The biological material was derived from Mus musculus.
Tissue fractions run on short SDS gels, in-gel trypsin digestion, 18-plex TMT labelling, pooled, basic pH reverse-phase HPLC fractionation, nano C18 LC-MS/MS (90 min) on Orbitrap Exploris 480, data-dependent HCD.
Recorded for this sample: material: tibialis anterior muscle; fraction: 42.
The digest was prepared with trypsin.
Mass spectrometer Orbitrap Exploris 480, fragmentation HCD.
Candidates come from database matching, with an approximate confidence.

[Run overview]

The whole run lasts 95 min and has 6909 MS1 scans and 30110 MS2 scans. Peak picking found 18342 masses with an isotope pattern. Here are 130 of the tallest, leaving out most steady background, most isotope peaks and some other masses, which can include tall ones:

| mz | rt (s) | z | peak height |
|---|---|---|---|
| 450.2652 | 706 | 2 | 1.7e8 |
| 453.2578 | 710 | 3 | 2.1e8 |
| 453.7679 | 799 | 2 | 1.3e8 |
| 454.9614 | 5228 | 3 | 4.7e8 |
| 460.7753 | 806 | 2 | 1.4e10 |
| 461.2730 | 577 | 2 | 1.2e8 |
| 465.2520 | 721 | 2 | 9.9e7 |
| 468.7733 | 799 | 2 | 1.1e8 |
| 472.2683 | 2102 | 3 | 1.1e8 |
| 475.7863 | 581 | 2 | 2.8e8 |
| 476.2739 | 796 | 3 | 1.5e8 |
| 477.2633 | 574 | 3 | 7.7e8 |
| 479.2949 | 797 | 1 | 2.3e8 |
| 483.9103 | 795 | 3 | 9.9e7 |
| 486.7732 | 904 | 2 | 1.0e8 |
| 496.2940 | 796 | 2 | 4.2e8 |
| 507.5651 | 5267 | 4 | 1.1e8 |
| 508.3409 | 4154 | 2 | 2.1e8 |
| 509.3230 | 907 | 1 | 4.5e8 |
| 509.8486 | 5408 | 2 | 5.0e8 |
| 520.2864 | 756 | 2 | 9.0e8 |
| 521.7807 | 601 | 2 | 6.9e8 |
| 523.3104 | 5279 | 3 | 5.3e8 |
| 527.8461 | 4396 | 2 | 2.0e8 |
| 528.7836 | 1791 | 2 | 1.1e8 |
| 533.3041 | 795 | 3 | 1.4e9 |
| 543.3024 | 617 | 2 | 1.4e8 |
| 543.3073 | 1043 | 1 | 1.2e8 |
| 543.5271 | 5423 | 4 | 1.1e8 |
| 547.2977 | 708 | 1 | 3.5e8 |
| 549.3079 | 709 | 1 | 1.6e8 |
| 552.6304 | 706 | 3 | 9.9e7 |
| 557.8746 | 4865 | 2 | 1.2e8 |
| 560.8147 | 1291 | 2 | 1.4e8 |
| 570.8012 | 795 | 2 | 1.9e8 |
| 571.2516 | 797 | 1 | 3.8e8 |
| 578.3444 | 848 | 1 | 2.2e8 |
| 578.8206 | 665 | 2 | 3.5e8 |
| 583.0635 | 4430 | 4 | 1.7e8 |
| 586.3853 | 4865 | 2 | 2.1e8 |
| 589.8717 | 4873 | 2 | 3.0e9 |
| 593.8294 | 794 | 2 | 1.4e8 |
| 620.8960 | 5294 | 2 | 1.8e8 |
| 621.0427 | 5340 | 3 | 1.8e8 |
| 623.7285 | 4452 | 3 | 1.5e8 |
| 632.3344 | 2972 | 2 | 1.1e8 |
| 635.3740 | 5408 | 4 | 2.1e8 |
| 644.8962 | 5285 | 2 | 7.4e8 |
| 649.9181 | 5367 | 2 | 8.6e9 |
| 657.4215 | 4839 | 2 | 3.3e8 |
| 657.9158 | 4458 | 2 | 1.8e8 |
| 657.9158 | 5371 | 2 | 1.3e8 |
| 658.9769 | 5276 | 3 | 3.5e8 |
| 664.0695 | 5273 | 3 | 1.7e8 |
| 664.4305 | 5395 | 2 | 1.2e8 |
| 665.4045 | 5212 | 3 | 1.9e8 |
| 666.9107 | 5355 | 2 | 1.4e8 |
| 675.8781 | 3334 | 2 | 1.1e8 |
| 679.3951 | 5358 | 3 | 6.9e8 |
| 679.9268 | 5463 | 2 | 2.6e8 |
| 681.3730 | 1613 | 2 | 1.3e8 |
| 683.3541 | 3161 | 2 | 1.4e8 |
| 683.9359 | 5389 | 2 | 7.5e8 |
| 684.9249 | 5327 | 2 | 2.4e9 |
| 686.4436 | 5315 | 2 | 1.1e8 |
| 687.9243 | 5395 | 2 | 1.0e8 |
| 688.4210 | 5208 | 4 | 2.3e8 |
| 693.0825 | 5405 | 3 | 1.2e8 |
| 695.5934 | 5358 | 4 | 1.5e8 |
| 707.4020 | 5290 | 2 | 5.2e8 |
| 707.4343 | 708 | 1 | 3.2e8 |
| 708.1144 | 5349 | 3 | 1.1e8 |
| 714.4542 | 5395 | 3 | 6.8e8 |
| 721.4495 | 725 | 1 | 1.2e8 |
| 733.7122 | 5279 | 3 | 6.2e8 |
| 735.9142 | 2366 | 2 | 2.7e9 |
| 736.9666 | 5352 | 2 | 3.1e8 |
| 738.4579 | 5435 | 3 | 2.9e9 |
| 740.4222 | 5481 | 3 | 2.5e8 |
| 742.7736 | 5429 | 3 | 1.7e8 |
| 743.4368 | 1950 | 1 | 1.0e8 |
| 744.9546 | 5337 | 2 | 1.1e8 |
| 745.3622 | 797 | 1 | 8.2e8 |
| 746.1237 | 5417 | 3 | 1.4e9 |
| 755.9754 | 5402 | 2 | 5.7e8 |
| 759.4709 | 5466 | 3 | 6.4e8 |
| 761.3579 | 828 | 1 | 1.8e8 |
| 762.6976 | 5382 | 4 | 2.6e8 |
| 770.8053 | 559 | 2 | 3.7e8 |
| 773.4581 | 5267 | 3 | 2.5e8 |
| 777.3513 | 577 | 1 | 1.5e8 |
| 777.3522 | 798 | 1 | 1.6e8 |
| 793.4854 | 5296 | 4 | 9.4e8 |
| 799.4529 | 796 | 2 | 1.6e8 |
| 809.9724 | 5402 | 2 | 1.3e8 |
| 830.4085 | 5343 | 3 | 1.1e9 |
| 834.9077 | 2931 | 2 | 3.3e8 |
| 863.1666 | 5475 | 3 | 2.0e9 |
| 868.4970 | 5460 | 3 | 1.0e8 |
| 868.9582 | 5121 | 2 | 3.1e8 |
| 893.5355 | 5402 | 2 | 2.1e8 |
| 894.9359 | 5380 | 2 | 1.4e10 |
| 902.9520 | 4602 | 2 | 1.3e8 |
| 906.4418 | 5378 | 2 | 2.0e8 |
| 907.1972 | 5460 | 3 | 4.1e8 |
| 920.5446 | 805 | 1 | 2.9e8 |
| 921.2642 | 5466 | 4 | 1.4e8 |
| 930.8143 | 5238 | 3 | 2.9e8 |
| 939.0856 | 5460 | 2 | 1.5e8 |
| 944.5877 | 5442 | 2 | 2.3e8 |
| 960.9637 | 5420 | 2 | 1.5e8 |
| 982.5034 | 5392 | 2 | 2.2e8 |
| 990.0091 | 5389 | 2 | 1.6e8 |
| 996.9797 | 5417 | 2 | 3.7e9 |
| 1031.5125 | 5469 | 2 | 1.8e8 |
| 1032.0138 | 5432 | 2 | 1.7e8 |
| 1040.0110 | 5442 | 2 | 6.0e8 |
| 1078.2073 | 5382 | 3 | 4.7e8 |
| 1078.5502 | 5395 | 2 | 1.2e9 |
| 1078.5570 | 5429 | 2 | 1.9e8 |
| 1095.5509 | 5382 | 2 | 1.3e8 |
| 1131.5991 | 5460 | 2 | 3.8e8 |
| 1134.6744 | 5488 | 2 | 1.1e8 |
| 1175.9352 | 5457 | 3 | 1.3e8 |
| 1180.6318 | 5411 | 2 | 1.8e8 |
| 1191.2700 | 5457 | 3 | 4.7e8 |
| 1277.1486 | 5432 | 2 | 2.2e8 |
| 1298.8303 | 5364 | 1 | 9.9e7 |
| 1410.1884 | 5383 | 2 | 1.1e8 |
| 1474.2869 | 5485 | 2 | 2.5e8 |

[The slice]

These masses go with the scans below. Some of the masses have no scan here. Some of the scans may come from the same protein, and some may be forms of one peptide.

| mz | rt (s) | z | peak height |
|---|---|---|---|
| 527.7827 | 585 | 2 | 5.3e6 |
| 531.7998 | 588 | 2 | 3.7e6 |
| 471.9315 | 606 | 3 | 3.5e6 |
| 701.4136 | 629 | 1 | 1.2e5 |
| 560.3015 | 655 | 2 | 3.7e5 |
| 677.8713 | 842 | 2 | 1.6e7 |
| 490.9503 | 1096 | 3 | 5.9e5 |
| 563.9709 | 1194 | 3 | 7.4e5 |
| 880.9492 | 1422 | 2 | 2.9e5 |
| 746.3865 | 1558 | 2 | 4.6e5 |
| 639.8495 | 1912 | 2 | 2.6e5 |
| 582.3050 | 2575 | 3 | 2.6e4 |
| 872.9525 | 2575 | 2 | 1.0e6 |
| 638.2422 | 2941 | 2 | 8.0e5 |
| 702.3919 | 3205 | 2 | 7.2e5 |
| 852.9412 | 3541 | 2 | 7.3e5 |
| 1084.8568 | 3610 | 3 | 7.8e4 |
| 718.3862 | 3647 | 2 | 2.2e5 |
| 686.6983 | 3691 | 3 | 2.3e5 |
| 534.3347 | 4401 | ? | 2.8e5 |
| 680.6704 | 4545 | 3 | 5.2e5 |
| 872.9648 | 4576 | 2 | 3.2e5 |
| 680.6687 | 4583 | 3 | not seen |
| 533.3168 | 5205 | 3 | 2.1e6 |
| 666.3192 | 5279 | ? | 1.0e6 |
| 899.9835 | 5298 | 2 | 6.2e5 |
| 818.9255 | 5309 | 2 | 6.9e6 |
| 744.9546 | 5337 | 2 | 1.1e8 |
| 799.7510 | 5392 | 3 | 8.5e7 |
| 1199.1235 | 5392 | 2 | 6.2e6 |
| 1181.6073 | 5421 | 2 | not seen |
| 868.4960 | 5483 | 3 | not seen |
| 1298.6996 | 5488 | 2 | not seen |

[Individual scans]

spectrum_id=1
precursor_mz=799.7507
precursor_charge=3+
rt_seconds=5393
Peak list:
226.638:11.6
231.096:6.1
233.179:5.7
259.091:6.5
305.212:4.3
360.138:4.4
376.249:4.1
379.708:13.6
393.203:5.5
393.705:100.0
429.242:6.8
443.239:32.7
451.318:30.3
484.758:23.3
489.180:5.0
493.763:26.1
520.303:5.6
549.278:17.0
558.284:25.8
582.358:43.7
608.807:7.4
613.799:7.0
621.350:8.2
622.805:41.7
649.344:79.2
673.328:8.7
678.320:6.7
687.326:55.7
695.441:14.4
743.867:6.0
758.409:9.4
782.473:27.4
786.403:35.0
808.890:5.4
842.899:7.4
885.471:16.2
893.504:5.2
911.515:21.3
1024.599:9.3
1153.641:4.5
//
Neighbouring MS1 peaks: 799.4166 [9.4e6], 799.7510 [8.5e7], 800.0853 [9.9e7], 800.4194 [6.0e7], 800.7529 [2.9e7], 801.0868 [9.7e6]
Fragment ions: 231.096: internal TE | 259.091: internal EE | 305.212: cleaved tag | 360.138: internal TEE | 376.249: b1 | 393.705: b5(2+) | 443.239: b6(2+) | 451.318: y1 | 484.758: b7-H2O(2+) | 489.180: internal TEEE | 493.763: b7(2+) | 520.303: b3 | 549.278: b8-H2O(2+) | 558.284: b8(2+) | 582.358: y2 | 613.799: b9-H2O(2+) | 621.350: a4 | 622.805: b9(2+) | 649.344: b4 | 678.320: b10-H2O(2+) | 687.326: b10(2+) | 695.441: y3 | 743.867: b11(2+) | 758.409: a5 | 782.473: y4 | 786.403: b5 | 842.899: b13-H2O(2+) | 885.471: b6 | 893.504: y5-H2O | 911.515: y5 | 1024.599: y6 | 1153.641: y7
Interpretation: [+304.2071]-ASGEHVTEEEIESLMK[+304.2071] (prob. 99%)
Source protein: Troponin C, skeletal muscle (Tnnc2, P20801)

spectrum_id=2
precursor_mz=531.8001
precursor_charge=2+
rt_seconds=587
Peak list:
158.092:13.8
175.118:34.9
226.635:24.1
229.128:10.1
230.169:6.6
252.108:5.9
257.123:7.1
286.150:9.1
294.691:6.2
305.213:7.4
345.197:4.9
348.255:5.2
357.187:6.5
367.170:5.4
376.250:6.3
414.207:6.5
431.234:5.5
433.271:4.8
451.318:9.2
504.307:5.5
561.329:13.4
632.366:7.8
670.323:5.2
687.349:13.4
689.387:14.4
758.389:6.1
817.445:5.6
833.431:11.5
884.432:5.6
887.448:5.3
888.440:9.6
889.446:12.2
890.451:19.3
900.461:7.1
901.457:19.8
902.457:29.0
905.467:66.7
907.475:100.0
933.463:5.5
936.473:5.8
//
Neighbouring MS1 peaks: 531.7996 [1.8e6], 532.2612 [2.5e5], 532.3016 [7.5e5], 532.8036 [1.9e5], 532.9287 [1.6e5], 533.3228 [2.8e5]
Fragment ions: 158.092: y1-NH3 | 175.118: y1 | 229.128: y2-NH3 | 257.123: internal GAGA | 286.150: y3-NH3 | 305.213: cleaved tag | 348.255: a1 | 357.187: y4-NH3 | 376.250: b1 | 414.207: y5-NH3 | 431.234: y5 | 433.271: b2 | 504.307: b3 | 561.329: b4 | 632.366: b5 | 670.323: y9-NH3 | 687.349: y9 | 689.387: b6 | 817.445: b8
Interpretation: [+304.2071]-AGAGAGAGAR (prob. 99%)
Source protein: Mitochondrial carrier homolog 1 (Mtch1, Q791T5)

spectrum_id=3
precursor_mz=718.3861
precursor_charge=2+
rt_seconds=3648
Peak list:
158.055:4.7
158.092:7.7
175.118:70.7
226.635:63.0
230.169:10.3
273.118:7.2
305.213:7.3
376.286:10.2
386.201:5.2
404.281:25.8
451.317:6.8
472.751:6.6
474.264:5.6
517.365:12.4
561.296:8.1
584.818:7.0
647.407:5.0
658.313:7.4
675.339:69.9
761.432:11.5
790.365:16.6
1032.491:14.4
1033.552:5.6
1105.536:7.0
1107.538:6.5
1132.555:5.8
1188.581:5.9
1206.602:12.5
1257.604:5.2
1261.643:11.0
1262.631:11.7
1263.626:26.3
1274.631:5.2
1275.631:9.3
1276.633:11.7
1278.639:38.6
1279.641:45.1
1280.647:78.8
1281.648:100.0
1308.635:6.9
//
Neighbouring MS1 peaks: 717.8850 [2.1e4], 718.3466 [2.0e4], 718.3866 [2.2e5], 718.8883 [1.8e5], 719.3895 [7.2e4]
Fragment ions: 158.092: y1-NH3 | 175.118: y1 | 273.118: y2-NH3 | 305.213: cleaved tag | 376.286: a1 | 386.201: y3-NH3 | 404.281: b1 | 474.264: y4 | 517.365: b2 | 561.296: y5 | 658.313: y6-NH3 | 675.339: y6 | 761.432: b4 | 790.365: y7 | 1032.491: y9 | 1033.552: b7 | 1261.643: b9 | 1262.631: b9 M+1
Interpretation: [+304.2071]-VLEDNSALDR (prob. 99%)
Source protein: Dipeptidyl peptidase 4 (Dpp4, P28843)

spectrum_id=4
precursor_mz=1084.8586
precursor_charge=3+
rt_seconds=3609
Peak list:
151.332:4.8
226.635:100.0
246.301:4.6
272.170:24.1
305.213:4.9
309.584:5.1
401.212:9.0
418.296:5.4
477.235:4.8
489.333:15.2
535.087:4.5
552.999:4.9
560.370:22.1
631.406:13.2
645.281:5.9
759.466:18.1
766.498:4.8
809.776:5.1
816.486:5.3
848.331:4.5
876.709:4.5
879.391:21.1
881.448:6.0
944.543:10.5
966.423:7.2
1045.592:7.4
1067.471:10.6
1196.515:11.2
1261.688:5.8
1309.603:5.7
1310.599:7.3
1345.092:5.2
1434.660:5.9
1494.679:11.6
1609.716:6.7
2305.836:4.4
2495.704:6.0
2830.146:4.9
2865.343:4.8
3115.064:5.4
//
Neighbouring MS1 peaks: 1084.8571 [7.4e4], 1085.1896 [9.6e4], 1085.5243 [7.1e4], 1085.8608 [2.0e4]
Fragment ions: 272.170: y2 | 305.213: cleaved tag | 401.212: y3 | 418.296: b1 | 489.333: b2 | 560.370: b3 | 631.406: b4 | 645.281: y5 | 759.466: b5 | 816.486: b6 | 879.391: y7 | 944.543: b7 | 966.423: y8 | 1045.592: b8 | 1067.471: y9 | 1196.515: y10 | 1309.603: y11 | 1310.599: y11 M+1 | 1494.679: y14
Interpretation: [+304.2071]-LAAAQGQTSQGPTQDGGALETSPHEDEPR (prob. 99%)
Source protein: Elongation factor-like GTPase 1 (Efl1, Q8C0D5)

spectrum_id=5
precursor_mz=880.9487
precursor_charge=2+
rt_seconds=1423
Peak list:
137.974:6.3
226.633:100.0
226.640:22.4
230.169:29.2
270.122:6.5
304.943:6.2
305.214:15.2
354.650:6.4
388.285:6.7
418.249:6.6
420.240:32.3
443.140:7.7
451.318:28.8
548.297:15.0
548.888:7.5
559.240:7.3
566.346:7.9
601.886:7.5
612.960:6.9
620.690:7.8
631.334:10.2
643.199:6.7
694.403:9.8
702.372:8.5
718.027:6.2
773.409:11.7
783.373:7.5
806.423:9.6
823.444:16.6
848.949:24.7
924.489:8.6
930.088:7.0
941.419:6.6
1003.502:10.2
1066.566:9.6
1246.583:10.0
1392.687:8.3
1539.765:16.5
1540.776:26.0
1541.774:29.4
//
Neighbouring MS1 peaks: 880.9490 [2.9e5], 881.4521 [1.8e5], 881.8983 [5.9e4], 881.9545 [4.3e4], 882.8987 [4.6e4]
Fragment ions: 305.214: cleaved tag | 420.240: b1 | 451.318: y1 | 548.297: b2 | 566.346: y2 | 631.334: b3-CH4SO | 694.403: y3 | 702.372: b4-CH4SO | 773.409: b5-CH4SO | 806.423: y4-NH3 | 823.444: y4 | 848.949: p-CH4SO(2+) | 924.489: y5 | 1003.502: b7-CH4SO | 1066.566: y7 | 1246.583: b9-CH4SO
Interpretation: [+304.2071]-DQM[+15.9949]AATEQDK[+304.2071] (prob. 99%)
Source protein: Sarcoplasmic/endoplasmic reticulum calcium ATPase 1 (Atp2a1, Q8R429)

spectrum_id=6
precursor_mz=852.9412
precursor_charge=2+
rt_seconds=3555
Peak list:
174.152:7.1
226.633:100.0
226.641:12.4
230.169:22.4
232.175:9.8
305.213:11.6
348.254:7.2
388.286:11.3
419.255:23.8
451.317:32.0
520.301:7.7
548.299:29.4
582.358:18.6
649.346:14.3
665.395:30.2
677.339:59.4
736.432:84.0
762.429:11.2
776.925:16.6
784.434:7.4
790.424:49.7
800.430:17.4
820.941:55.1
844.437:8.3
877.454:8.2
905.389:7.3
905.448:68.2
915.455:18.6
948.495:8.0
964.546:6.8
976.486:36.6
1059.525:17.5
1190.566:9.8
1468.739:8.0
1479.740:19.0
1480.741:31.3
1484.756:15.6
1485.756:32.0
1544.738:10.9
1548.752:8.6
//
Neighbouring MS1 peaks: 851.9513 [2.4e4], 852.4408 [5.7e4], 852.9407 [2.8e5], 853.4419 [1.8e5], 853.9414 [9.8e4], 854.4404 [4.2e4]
Fragment ions: 305.213: cleaved tag | 419.255: b1 | 451.317: y1 | 520.301: a2 | 548.299: b2 | 582.358: y2 | 649.346: a3 | 665.395: y3-CH4SO | 677.339: b3 | 736.432: y4-CH4SO | 762.429: a4 | 790.424: b4 | 800.430: y4 | 820.941: p-CH4SO(2+) | 877.454: a5 | 905.448: b5 | 915.455: y5 | 948.495: a6 | 964.546: y6-CH4SO | 976.486: b6 | 1059.525: b7-CH4SO | 1190.566: b8-CH4SO
Interpretation: [+304.2071]-NEELDAM[+15.9949]MK[+304.2071] (prob. 95%)
Source protein: Myosin regulatory light chain 11 (Myl11, P97457)

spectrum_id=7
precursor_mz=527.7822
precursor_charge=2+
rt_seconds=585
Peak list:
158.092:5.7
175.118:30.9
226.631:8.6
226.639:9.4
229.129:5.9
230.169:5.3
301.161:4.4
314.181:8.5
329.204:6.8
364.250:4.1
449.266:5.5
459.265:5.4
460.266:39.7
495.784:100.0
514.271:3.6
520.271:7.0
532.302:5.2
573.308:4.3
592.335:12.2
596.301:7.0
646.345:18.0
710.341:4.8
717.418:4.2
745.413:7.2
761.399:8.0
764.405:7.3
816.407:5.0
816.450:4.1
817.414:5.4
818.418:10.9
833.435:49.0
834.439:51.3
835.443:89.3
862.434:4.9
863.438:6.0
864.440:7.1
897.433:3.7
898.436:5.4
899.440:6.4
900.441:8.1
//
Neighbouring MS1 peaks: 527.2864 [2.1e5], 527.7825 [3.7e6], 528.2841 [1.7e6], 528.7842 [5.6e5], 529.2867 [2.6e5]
Fragment ions: 158.092: y1-NH3 | 175.118: y1 | 229.129: y2-NH3 | 364.250: a1 | 449.266: b2 | 459.265: y4 | 495.784: p-CH4SO(2+) | 532.302: b3-CH4SO | 596.301: b3 | 646.345: b4-CH4SO | 710.341: b4 | 745.413: b5-CH4SO | 816.450: b6-CH4SO | 862.434: b6-H2O
Interpretation: [+304.2071]-SGM[+15.9949]NVAR (prob. 85%)
Source protein: Isoform M1 of Pyruvate kinase PKM (Pkm, P52480-2) (or a close relative)

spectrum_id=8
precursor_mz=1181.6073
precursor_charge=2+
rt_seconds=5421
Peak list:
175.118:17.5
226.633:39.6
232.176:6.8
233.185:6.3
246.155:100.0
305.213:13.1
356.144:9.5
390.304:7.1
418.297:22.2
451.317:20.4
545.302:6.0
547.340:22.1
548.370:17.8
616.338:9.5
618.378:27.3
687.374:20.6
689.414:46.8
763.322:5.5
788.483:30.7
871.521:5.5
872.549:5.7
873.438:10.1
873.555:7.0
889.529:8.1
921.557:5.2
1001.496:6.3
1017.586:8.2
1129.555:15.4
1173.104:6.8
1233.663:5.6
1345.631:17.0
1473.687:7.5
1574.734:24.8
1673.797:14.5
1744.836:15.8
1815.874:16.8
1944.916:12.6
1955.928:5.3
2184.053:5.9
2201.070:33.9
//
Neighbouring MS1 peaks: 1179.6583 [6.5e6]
Fragment ions: 175.118: y1 | 246.155: y2 | 305.213: cleaved tag | 390.304: a1 | 418.297: b1 | 545.302: y5 | 547.340: b2 | 616.338: y6 | 618.378: b3 | 687.374: y7 | 689.414: b4 | 788.483: b5 | 871.521: b6-H2O | 873.438: y9 | 889.529: b6 | 1001.496: y10 | 1017.586: b7 | 1129.555: y11 | 1173.104: p-NH3(2+) | 1233.663: b9 | 1345.631: y13 | 1473.687: y14 | 1574.734: y15 | 1673.797: y16 | 1744.836: y17 | 1815.874: y18 | 1944.916: y19
Interpretation: [+304.2071]-LEAAVTQSEQQGEAALADAR (prob. 99%)
Source protein: Keratin, type II cuticular Hb1 (Krt81, Q9ERE2) (or a close relative), a common contaminant

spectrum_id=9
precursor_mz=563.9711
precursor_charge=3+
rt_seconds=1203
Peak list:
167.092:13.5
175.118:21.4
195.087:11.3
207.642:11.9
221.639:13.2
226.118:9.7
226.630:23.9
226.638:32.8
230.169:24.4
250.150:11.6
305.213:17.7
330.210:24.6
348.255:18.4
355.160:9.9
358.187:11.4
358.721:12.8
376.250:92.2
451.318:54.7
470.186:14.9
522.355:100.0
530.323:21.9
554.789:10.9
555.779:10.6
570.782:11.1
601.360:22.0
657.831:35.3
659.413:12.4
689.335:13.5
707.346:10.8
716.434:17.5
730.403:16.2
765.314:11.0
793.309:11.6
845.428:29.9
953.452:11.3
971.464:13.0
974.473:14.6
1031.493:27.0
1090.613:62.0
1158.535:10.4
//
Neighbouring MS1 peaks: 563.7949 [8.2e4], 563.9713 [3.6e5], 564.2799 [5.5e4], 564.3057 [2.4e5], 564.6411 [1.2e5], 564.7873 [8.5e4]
Fragment ions: 167.092: internal GH-CO | 195.087: internal GH | 226.118: internal PGA | 305.213: cleaved tag | 330.210: y3(2+) | 348.255: a1 | 355.160: internal PGAE | 358.721: y4(2+) | 376.250: b1 | 451.318: y1 | 470.186: internal PGAED | 522.355: y2 | 530.323: b3 | 601.360: b4 | 657.831: y10(2+) | 659.413: y3 | 716.434: y4 | 730.403: b5 | 845.428: b6 | 974.473: b7 | 1031.493: b8
Interpretation: [+304.2071]-APGAEDEGHAK[+304.2071] (prob. 99%)
Source protein: WD repeat-containing protein 53 (Wdr53, Q9DB94)

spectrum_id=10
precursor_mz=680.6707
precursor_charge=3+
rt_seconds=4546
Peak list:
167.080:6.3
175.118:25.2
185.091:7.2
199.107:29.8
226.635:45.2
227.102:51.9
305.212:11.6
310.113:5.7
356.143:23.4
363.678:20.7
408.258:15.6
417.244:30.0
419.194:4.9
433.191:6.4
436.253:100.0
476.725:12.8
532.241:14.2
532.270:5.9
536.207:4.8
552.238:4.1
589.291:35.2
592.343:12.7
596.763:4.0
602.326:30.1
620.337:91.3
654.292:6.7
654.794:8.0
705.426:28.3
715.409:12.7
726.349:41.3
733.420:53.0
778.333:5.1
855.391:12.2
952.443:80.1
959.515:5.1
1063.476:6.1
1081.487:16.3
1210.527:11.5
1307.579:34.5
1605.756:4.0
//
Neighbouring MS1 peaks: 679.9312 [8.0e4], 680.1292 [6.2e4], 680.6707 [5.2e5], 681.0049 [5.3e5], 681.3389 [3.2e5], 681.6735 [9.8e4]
Fragment ions: 167.080: internal PS-H2O | 175.118: y1 | 185.091: internal PS | 199.107: internal PE-CO | 227.102: internal PE | 305.212: cleaved tag | 310.113: internal HGD | 356.143: internal PEE | 363.678: y6(2+) | 408.258: a1 | 417.244: y3 | 419.194: y7-H2O(2+) | 436.253: b1 | 476.725: y8(2+) | 532.241: y9-H2O(2+) | 532.270: y4 | 536.207: internal PEHGD | 589.291: y5 | 592.343: a3 | 596.763: y10-H2O(2+) | 602.326: b3-H2O | 620.337: b3 | 654.292: y11(2+) | 654.794: y11(2+) M+1 | 705.426: a4 | 715.409: b4-H2O | 726.349: y6 | 733.420: b4 | 855.391: y7 | 952.443: y8 | 959.515: b6 | 1063.476: y9-H2O | 1081.487: y9 | 1210.527: y10 | 1307.579: y11 | 1605.756: b12-H2O
Interpretation: [+304.2071]-MPSIPEEPEHGDLER (prob. 99%)
Source protein: Striated muscle-specific serine/threonine-protein kinase (Speg, Q62407)

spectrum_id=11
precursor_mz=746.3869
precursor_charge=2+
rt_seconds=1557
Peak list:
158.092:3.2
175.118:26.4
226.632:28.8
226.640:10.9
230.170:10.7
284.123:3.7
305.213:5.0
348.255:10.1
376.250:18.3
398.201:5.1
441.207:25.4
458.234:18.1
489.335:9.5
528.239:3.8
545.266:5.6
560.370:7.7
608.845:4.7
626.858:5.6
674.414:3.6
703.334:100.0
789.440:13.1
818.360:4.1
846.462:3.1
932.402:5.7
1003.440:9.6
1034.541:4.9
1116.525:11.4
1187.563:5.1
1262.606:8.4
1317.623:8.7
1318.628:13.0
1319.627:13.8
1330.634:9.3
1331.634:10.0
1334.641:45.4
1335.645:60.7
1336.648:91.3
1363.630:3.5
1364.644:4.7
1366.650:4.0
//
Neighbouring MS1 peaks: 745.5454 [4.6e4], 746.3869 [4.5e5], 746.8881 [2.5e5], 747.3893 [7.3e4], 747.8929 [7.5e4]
Fragment ions: 158.092: y1-NH3 | 175.118: y1 | 284.123: internal PGE | 305.213: cleaved tag | 348.255: a1 | 376.250: b1 | 441.207: y4-NH3 | 458.234: y4 | 489.335: b2 | 528.239: y5-NH3 | 545.266: y5 | 560.370: b3 | 674.414: b4 | 703.334: y7 | 789.440: b5 | 818.360: y8 | 846.462: b6 | 932.402: y9 | 1003.440: y10 | 1034.541: b8 | 1116.525: y11
Interpretation: [+304.2071]-ALANDGTSPGER (prob. 99%)
Source protein: SH2B adapter protein 1 (Sh2b1, Q91ZM2)

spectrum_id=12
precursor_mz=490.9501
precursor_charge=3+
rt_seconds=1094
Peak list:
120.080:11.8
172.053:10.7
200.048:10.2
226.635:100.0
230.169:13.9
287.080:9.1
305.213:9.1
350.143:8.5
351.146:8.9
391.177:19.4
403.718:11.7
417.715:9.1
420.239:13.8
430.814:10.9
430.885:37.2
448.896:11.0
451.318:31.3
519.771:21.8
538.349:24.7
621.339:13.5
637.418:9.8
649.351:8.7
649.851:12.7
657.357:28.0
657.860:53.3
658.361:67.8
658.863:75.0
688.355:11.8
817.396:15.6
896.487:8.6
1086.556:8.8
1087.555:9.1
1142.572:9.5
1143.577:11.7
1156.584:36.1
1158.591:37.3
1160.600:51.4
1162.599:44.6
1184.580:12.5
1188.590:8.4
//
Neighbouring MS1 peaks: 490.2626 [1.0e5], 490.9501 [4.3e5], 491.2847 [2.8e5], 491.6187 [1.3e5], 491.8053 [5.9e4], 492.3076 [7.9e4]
Fragment ions: 305.213: cleaved tag | 417.715: b4(2+) | 420.239: b1 | 451.318: y1 | 538.349: y2 | 637.418: y3 | 688.355: b3-NH3 | 817.396: b4-NH3
Interpretation: [+304.2071]-DREEVSK[+304.2071] (prob. 90%)
Source protein: Protein CDV3 (Cdv3, Q4VAA2)

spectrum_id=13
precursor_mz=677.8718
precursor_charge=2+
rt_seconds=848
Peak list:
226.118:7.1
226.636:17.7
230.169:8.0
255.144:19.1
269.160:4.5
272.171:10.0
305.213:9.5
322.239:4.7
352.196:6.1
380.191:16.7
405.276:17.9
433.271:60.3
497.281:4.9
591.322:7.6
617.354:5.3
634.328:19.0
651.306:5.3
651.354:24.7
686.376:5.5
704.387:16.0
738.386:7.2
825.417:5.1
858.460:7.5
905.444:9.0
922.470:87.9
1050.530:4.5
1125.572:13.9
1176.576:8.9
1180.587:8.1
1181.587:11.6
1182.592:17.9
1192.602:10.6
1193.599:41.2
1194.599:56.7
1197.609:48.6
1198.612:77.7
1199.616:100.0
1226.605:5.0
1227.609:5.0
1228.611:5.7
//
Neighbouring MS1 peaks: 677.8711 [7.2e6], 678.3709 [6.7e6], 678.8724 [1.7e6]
Fragment ions: 255.144: y2-NH3 | 272.171: y2 | 305.213: cleaved tag | 380.191: internal PGPQ | 405.276: a1 | 433.271: b1 | 497.281: y4 | 617.354: b3 | 634.328: y6-NH3 | 651.354: y6 | 686.376: b4-H2O | 704.387: b4 | 738.386: y7 | 825.417: y8 | 858.460: b6 | 905.444: y9-NH3 | 922.470: y9
Interpretation: [+304.2071]-QPSSPGPQPR (prob. 99%)
Source protein: Alpha-1-syntrophin (Snta1, Q61234)

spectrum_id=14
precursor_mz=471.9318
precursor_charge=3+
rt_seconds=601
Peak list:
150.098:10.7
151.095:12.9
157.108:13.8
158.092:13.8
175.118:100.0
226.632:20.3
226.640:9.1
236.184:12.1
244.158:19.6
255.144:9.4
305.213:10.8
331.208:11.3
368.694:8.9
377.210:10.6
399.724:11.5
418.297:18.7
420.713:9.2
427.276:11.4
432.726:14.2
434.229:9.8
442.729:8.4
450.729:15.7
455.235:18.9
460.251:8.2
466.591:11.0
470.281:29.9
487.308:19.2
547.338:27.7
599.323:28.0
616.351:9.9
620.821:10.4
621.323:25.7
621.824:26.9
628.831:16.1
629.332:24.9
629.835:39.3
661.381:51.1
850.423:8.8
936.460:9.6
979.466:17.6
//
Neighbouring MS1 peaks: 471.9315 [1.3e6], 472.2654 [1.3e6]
Fragment ions: 157.108: y1-H2O | 158.092: y1-NH3 | 175.118: y1 | 244.158: y4(2+) | 305.213: cleaved tag | 368.694: y6-NH3(2+) | 377.210: y6(2+) | 399.724: b4(2+) | 418.297: b1 | 434.229: y7(2+) | 455.235: b5-H2O(2+) | 470.281: y4-NH3 | 487.308: y4 | 547.338: b2 | 599.323: y5-NH3 | 616.351: y5 | 661.381: b3 | 850.423: y7-NH3 | 979.466: y8-NH3
Interpretation: [+304.2071]-IENHEGVRR (prob. 99%)
Source protein: Isoform M1 of Pyruvate kinase PKM (Pkm, P52480-2) (or a close relative)

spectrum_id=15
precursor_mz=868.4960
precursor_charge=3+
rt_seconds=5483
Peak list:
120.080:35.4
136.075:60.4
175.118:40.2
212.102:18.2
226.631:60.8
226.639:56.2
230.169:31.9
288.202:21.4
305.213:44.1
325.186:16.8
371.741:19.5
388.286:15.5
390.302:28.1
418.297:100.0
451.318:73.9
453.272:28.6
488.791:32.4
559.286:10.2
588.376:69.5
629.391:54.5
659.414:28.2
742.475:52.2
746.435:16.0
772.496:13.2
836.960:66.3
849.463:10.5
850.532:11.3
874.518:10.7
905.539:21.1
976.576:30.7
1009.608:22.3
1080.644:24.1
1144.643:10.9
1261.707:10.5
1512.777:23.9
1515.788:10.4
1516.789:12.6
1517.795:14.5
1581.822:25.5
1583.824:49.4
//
Fragment ions: 136.075: imm. Y | 212.102: internal PN | 305.213: cleaved tag | 325.186: internal PNI | 390.302: a1 | 418.297: b1 | 451.318: y1 | 559.286: internal PNIYA | 588.376: y2 | 629.391: b3 | 659.414: y3 | 742.475: b4 | 772.496: y4 | 905.539: b5 | 976.576: b6 | 1009.608: y7-CH4SO | 1080.644: y8-CH4SO | 1144.643: y8 | 1261.707: b9
Interpretation: [+304.2071]-IPNIYAIGDVVAGPM[+15.9949]LAHK[+304.2071] (prob. 99%)
Source protein: Dihydrolipoyl dehydrogenase, mitochondrial (Dld, O08749)

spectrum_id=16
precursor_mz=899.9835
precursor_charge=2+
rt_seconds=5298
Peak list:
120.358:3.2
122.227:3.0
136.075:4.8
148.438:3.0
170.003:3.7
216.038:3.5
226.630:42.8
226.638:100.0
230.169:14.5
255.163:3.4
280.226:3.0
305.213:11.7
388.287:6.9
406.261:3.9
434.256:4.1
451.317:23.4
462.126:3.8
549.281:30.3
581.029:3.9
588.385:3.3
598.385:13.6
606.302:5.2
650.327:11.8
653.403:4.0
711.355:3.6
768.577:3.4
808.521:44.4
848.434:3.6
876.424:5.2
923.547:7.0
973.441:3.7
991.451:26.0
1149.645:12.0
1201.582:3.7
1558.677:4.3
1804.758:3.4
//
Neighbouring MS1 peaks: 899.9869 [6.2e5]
Fragment ions: 305.213: cleaved tag | 406.261: a1 | 434.256: b1 | 451.317: y1 | 549.281: b2 | 598.385: y2 | 650.327: b3 | 808.521: y4 | 848.434: a5 | 876.424: b5 | 923.547: y5 | 973.441: b6-H2O | 991.451: b6 | 1149.645: y7 | 1201.582: b8
Interpretation: [+304.2071]-EDTPEDPLFK[+304.2071] (prob. 99%)
Source protein: Dehydrogenase/reductase SDR family member 1 (Dhrs1, Q99L04)

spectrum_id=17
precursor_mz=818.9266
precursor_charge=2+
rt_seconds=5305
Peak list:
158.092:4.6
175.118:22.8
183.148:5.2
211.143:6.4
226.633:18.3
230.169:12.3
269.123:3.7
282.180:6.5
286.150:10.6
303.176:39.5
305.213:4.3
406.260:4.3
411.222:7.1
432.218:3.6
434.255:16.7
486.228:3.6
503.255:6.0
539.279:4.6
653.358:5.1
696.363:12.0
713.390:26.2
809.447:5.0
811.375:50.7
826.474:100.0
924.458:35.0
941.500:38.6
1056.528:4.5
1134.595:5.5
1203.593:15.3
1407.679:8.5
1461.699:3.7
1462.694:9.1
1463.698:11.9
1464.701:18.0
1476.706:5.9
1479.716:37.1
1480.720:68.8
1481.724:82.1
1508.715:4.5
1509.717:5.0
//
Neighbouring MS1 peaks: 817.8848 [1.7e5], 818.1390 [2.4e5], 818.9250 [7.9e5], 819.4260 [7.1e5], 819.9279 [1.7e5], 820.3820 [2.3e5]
Fragment ions: 158.092: y1-NH3 | 175.118: y1 | 183.148: internal LP-CO | 211.143: internal LP | 282.180: internal PLA | 286.150: y2-NH3 | 303.176: y2 | 305.213: cleaved tag | 406.260: a1 | 411.222: internal PLAE | 432.218: y3 | 434.255: b1 | 486.228: y4-NH3 | 503.255: y4 | 539.279: internal PLAEQ | 713.390: y6 | 809.447: y7-NH3 | 811.375: b4 | 826.474: y7 | 924.458: b5 | 941.500: y8 | 1056.528: y9 | 1134.595: b7 | 1203.593: y10
Interpretation: [+304.2071]-EFDDLPLAEQR (prob. 99%)
Source protein: Sarcoplasmic/endoplasmic reticulum calcium ATPase 1 (Atp2a1, Q8R429)

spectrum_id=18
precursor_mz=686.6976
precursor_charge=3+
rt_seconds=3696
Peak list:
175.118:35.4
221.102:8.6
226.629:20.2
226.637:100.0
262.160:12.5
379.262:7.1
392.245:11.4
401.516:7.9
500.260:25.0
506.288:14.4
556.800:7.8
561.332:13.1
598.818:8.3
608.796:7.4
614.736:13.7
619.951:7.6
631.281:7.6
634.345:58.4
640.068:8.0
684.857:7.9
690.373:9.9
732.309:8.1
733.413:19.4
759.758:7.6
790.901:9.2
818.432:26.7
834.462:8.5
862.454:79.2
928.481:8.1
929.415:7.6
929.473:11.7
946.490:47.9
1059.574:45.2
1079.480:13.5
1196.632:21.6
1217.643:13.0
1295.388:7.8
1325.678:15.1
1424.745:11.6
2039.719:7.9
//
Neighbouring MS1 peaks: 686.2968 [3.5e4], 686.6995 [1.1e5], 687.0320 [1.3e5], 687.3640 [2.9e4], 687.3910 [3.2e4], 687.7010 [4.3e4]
Fragment ions: 175.118: y1 | 392.245: b1 | 500.260: b6(2+) | 506.288: b2 | 556.800: b7(2+) | 561.332: y5 | 598.818: y10(2+) | 634.345: b3 | 684.857: b9(2+) | 690.373: y6 | 733.413: b4 | 790.901: b11-H2O(2+) | 818.432: y7 | 834.462: a5 | 862.454: b5 | 928.481: y8-H2O | 946.490: y8 | 1059.574: y9 | 1196.632: y10 | 1325.678: y11 | 1424.745: y12
Interpretation: [+304.2071]-SNQVEHLQQETATLR (prob. 99%)
Source protein: Golgin subfamily A member 3 (Golga3, P55937)

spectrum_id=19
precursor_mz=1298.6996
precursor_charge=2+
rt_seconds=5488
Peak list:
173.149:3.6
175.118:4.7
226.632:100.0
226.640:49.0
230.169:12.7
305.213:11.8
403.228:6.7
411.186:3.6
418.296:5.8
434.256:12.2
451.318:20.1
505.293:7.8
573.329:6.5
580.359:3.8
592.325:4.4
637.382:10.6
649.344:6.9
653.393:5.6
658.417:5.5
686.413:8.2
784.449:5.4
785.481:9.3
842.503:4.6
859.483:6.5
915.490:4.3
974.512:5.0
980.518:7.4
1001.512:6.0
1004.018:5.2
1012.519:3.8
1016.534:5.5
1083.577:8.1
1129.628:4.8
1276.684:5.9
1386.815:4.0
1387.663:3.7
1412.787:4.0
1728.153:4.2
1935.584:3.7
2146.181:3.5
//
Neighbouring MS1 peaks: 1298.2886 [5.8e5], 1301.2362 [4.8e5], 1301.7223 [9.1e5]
Fragment ions: 305.213: cleaved tag | 434.256: b1 | 451.318: y1 | 505.293: b2 | 580.359: y2 | 592.325: b3 | 637.382: y3 | 649.344: b4 | 784.449: y4 | 859.483: b6 | 915.490: y5 | 1016.534: y6 | 1129.628: y7 | 1276.684: y8
Interpretation: [+304.2071]-EASGPINFTVFLTMFGEK[+304.2071] (prob. 99%)
Source protein: Myosin regulatory light chain 11 (Myl11, P97457)

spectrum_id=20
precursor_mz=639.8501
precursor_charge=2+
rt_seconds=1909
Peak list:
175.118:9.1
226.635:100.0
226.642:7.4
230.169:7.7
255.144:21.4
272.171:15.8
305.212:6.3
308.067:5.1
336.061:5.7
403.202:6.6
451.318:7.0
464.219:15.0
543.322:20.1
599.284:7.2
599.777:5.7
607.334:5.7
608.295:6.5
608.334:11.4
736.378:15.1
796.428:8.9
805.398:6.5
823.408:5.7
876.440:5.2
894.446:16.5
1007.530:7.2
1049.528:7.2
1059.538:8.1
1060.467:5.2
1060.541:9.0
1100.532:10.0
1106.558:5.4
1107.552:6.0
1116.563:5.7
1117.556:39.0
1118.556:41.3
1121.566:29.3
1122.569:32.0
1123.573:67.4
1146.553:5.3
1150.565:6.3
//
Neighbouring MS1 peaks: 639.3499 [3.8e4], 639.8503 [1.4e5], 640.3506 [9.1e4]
Fragment ions: 175.118: y1 | 255.144: y2-NH3 | 272.171: y2 | 305.212: cleaved tag | 543.322: y5 | 607.334: b4 | 736.378: b5 | 805.398: b6-H2O | 823.408: b6 | 876.440: b7-H2O | 894.446: b7 | 1007.530: b8
Interpretation: [+304.2071]-GSSAESALPR (prob. 99%)
Source protein: Striated muscle-specific serine/threonine-protein kinase (Speg, Q62407)

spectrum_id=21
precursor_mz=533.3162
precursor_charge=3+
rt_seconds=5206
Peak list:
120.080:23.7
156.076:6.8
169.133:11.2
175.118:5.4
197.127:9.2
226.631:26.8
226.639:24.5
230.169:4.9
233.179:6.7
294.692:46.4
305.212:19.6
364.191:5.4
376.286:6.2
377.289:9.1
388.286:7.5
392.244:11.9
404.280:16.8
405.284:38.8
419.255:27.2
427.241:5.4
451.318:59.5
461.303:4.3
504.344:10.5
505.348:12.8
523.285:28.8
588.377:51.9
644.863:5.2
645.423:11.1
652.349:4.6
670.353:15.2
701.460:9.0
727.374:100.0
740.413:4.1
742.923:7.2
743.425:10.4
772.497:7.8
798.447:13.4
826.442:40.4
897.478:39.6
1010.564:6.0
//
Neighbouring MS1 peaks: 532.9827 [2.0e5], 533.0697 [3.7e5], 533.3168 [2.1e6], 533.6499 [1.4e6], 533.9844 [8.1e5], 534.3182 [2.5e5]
Fragment ions: 120.080: imm. F | 294.692: y2(2+) | 305.212: cleaved tag | 392.244: b1 | 451.318: y1 | 523.285: b2 | 588.377: y2 | 652.349: b3-H2O | 670.353: b3 | 701.460: y3 | 727.374: b4 | 772.497: y4 | 798.447: a5 | 826.442: b5 | 897.478: b6 | 1010.564: b7
Interpretation: [+304.2071]-SMFGVAIHK[+304.2071] (prob. 99%)
Source protein: Kelch-like protein 41 (Klhl41, A2AUC9)

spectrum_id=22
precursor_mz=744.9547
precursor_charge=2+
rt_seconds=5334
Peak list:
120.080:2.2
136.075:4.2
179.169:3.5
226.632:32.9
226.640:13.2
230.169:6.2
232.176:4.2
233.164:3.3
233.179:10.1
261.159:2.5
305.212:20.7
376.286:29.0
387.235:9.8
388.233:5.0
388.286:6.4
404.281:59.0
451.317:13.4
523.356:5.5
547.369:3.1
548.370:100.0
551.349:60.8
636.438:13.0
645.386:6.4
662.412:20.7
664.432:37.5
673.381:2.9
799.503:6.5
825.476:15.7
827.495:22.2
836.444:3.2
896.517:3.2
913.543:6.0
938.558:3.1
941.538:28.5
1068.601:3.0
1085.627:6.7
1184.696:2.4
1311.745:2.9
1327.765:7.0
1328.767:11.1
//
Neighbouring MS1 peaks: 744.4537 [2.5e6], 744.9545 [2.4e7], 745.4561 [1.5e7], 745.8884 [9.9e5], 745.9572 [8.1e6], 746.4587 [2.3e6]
Fragment ions: 120.080: imm. F | 136.075: imm. Y | 233.164: internal FI-CO | 261.159: internal FI | 305.212: cleaved tag | 376.286: a1 | 404.281: b1 | 451.317: y1 | 523.356: a2 | 548.370: y2 | 551.349: b2 | 636.438: a3 | 645.386: y3-NH3 | 662.412: y3 | 664.432: b3 | 799.503: a4 | 825.476: y4 | 827.495: b4 | 913.543: a5 | 938.558: y5 | 941.538: b5 | 1068.601: y6-NH3 | 1085.627: y6
Interpretation: [+304.2071]-VFIYNPK[+304.2071] (prob. 99%)
Source protein: Kelch-like protein 41 (Klhl41, A2AUC9)

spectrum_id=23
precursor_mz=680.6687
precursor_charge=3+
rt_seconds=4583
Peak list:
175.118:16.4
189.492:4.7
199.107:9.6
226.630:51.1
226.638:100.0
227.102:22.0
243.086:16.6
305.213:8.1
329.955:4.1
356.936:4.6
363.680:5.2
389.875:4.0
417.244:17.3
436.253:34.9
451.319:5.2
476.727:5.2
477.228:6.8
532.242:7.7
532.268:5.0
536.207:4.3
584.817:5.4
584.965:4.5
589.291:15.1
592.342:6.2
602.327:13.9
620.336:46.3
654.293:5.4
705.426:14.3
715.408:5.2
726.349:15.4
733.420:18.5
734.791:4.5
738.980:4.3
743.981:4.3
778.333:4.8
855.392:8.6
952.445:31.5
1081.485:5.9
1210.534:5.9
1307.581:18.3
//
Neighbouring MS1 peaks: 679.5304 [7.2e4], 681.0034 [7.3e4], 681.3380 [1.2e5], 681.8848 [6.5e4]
Same precursor as scan 10. Recurring here: scan 10's y6(2+), y7, y8, y8(2+), y9, y10, y11 and y11(2+).
Fragment ions: 175.118: y1 | 199.107: internal PE-CO | 227.102: internal PE | 305.213: cleaved tag | 363.680: y6(2+) | 417.244: y3 | 436.253: b1 | 476.727: y8(2+) | 532.242: y9-H2O(2+) | 532.268: y4 | 536.207: internal PEHGD | 589.291: y5 | 592.342: a3 | 602.327: b3-H2O | 620.336: b3 | 654.293: y11(2+) | 705.426: a4 | 715.408: b4-H2O | 726.349: y6 | 733.420: b4 | 855.392: y7 | 952.445: y8 | 1081.485: y9 | 1210.534: y10 | 1307.581: y11
Interpretation: [+304.2071]-MPSIPEEPEHGDLER (prob. 99%)
Source protein: Striated muscle-specific serine/threonine-protein kinase (Speg, Q62407)

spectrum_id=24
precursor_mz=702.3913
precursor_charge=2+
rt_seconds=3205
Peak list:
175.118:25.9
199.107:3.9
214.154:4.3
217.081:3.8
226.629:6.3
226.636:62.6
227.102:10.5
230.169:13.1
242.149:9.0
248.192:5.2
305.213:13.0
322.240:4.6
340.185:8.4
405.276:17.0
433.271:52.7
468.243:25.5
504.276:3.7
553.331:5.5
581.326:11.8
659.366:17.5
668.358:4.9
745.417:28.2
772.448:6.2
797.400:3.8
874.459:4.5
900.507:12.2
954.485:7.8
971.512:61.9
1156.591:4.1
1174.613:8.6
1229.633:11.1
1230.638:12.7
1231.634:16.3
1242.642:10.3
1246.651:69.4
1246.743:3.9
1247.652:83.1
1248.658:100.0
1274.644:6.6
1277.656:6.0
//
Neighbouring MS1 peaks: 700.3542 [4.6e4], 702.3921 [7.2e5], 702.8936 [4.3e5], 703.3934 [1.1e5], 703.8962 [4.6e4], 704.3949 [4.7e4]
Fragment ions: 175.118: y1 | 305.213: cleaved tag | 340.185: internal PEL | 405.276: a1 | 433.271: b1 | 468.243: internal PELQ | 504.276: y4 | 581.326: internal PELQI | 659.366: b3 | 668.358: internal PELQIS | 745.417: y6 | 772.448: b4 | 874.459: y7 | 900.507: b5 | 954.485: y8-NH3 | 971.512: y8
Interpretation: [+304.2071]-QPELQISER (prob. 99%)
Source protein: Deoxynucleoside triphosphate triphosphohydrolase SAMHD1 (Samhd1, Q60710)

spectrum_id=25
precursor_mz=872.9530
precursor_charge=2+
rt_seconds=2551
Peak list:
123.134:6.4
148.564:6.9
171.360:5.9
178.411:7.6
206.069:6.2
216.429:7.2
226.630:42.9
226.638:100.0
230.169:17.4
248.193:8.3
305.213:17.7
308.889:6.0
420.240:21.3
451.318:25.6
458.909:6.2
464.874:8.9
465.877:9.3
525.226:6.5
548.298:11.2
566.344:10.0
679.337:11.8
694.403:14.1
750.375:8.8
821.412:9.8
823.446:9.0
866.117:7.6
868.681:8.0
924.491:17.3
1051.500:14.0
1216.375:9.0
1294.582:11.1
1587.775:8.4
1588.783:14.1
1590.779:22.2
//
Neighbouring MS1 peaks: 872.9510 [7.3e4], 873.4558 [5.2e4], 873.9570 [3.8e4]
Relative to scan 5, the neutral mass is about 15.99 Da lighter. Recurring here: scan 5's b1, b2, y1, y2, y3, y4 and y5.
Fragment ions: 305.213: cleaved tag | 420.240: b1 | 451.318: y1 | 548.298: b2 | 566.344: y2 | 679.337: b3 | 694.403: y3 | 750.375: b4 | 821.412: b5 | 823.446: y4 | 924.491: y5 | 1051.500: b7 | 1294.582: b9
Interpretation: [+304.2071]-DQMAATEQDK[+304.2071] (prob. 99%)
Source protein: Sarcoplasmic/endoplasmic reticulum calcium ATPase 1 (Atp2a1, Q8R429)

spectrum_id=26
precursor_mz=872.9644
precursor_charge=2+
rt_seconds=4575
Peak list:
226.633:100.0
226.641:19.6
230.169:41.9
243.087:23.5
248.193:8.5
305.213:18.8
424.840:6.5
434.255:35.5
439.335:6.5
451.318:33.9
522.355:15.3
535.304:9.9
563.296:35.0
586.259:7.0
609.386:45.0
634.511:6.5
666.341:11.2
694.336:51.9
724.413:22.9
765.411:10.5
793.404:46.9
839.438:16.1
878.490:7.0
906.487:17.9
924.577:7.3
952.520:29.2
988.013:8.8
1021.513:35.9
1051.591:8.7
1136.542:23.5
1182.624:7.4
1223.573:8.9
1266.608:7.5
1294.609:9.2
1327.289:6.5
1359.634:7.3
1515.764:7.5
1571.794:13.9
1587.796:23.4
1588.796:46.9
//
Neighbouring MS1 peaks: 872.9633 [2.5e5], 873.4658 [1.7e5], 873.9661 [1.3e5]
Fragment ions: 305.213: cleaved tag | 434.255: b1 | 451.318: y1 | 522.355: y2 | 535.304: a2 | 563.296: b2 | 609.386: y3 | 666.341: a3 | 694.336: b3 | 724.413: y4 | 765.411: a4 | 793.404: b4 | 839.438: y5 | 878.490: a5 | 906.487: b5 | 952.520: y6 | 1021.513: b6 | 1051.591: y7 | 1136.542: b7 | 1182.624: y8 | 1223.573: b8 | 1266.608: a9 | 1294.609: b9
Interpretation: [+304.2071]-EEMVLDDSAK[+304.2071] (prob. 99%)
Source protein: Sarcoplasmic/endoplasmic reticulum calcium ATPase 1 (Atp2a1, Q8R429)

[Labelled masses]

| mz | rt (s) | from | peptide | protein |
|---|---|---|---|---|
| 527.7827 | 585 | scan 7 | [+304.2071]-SGM[+15.9949]NVAR | Pkm (or a close relative) |
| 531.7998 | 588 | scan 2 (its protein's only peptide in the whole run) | [+304.2071]-AGAGAGAGAR | Mtch1 (rests on one peptide) |
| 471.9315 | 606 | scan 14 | [+304.2071]-IENHEGVRR | Pkm (or a close relative) |
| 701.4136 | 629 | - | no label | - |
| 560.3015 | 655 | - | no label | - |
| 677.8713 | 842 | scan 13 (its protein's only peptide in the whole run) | [+304.2071]-QPSSPGPQPR | Snta1 (rests on one peptide) |
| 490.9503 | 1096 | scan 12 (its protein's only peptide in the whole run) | [+304.2071]-DREEVSK[+304.2071] | Cdv3 (rests on one peptide) |
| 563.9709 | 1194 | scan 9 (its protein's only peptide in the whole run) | [+304.2071]-APGAEDEGHAK[+304.2071] | Wdr53 (rests on one peptide) |
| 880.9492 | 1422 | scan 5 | [+304.2071]-DQM[+15.9949]AATEQDK[+304.2071] | Atp2a1 |
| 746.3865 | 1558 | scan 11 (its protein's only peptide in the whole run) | [+304.2071]-ALANDGTSPGER | Sh2b1 (rests on one peptide) |
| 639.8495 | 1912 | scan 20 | [+304.2071]-GSSAESALPR | Speg |
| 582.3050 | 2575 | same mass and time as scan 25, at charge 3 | [+304.2071]-DQMAATEQDK[+304.2071] | Atp2a1 |
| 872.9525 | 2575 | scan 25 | [+304.2071]-DQMAATEQDK[+304.2071] | Atp2a1 |
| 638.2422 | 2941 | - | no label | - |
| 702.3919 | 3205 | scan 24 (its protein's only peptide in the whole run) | [+304.2071]-QPELQISER | Samhd1 (rests on one peptide) |
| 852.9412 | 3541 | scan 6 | [+304.2071]-NEELDAM[+15.9949]MK[+304.2071] | Myl11 |
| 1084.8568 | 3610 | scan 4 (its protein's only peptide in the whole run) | [+304.2071]-LAAAQGQTSQGPTQDGGALETSPHEDEPR | Efl1 (rests on one peptide) |
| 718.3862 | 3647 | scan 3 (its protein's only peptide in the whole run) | [+304.2071]-VLEDNSALDR | Dpp4 (rests on one peptide) |
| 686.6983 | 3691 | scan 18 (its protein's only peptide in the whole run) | [+304.2071]-SNQVEHLQQETATLR | Golga3 (rests on one peptide) |
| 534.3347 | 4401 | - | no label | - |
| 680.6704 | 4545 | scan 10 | [+304.2071]-MPSIPEEPEHGDLER | Speg |
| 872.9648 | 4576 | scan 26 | [+304.2071]-EEMVLDDSAK[+304.2071] | Atp2a1 |
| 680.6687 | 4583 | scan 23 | [+304.2071]-MPSIPEEPEHGDLER | Speg |
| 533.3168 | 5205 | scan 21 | [+304.2071]-SMFGVAIHK[+304.2071] | Klhl41 |
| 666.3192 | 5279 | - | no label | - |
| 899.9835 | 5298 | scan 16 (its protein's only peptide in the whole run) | [+304.2071]-EDTPEDPLFK[+304.2071] | Dhrs1 (rests on one peptide) |
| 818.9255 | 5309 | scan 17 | [+304.2071]-EFDDLPLAEQR | Atp2a1 |
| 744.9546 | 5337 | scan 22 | [+304.2071]-VFIYNPK[+304.2071] | Klhl41 |
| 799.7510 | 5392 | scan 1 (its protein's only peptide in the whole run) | [+304.2071]-ASGEHVTEEEIESLMK[+304.2071] | Tnnc2 (rests on one peptide) |
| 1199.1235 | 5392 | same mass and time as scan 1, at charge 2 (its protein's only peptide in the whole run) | [+304.2071]-ASGEHVTEEEIESLMK[+304.2071] | Tnnc2 (rests on one peptide) |
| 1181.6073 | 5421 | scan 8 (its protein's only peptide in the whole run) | [+304.2071]-LEAAVTQSEQQGEAALADAR | Krt81 (or a close relative), a contaminant (rests on one peptide) |
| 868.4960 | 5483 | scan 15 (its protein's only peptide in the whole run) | [+304.2071]-IPNIYAIGDVVAGPM[+15.9949]LAHK[+304.2071] | Dld (rests on one peptide) |
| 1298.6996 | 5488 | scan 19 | [+304.2071]-EASGPINFTVFLTMFGEK[+304.2071] | Myl11 |

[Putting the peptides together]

- Scans 5, 17, 25 and 26: 3 peptides of Sarcoplasmic/endoplasmic reticulum calcium ATPase 1 (Atp2a1, Q8R429). These scans cover residues 237-246, 574-583 and 657-667 of its 994 residues.
- Scans 6 and 19: 2 peptides of Myosin regulatory light chain 11 (Myl11, P97457). These scans cover residues 64-90 of its 169 residues.
- Scans 7 and 14: 2 peptides of Isoform M1 of Pyruvate kinase PKM (Pkm, P52480-2). These scans cover residues 67-73 and 271-279 of its 531 residues. Each could also come from a close relative.
- Scans 10, 20 and 23: 2 peptides of Striated muscle-specific serine/threonine-protein kinase (Speg, Q62407). These scans cover residues 1175-1189 and 2018-2027 of its 3262 residues.
- Scans 21 and 22: 2 peptides of Kelch-like protein 41 (Klhl41, A2AUC9). These scans cover residues 465-471 and 486-494 of its 606 residues.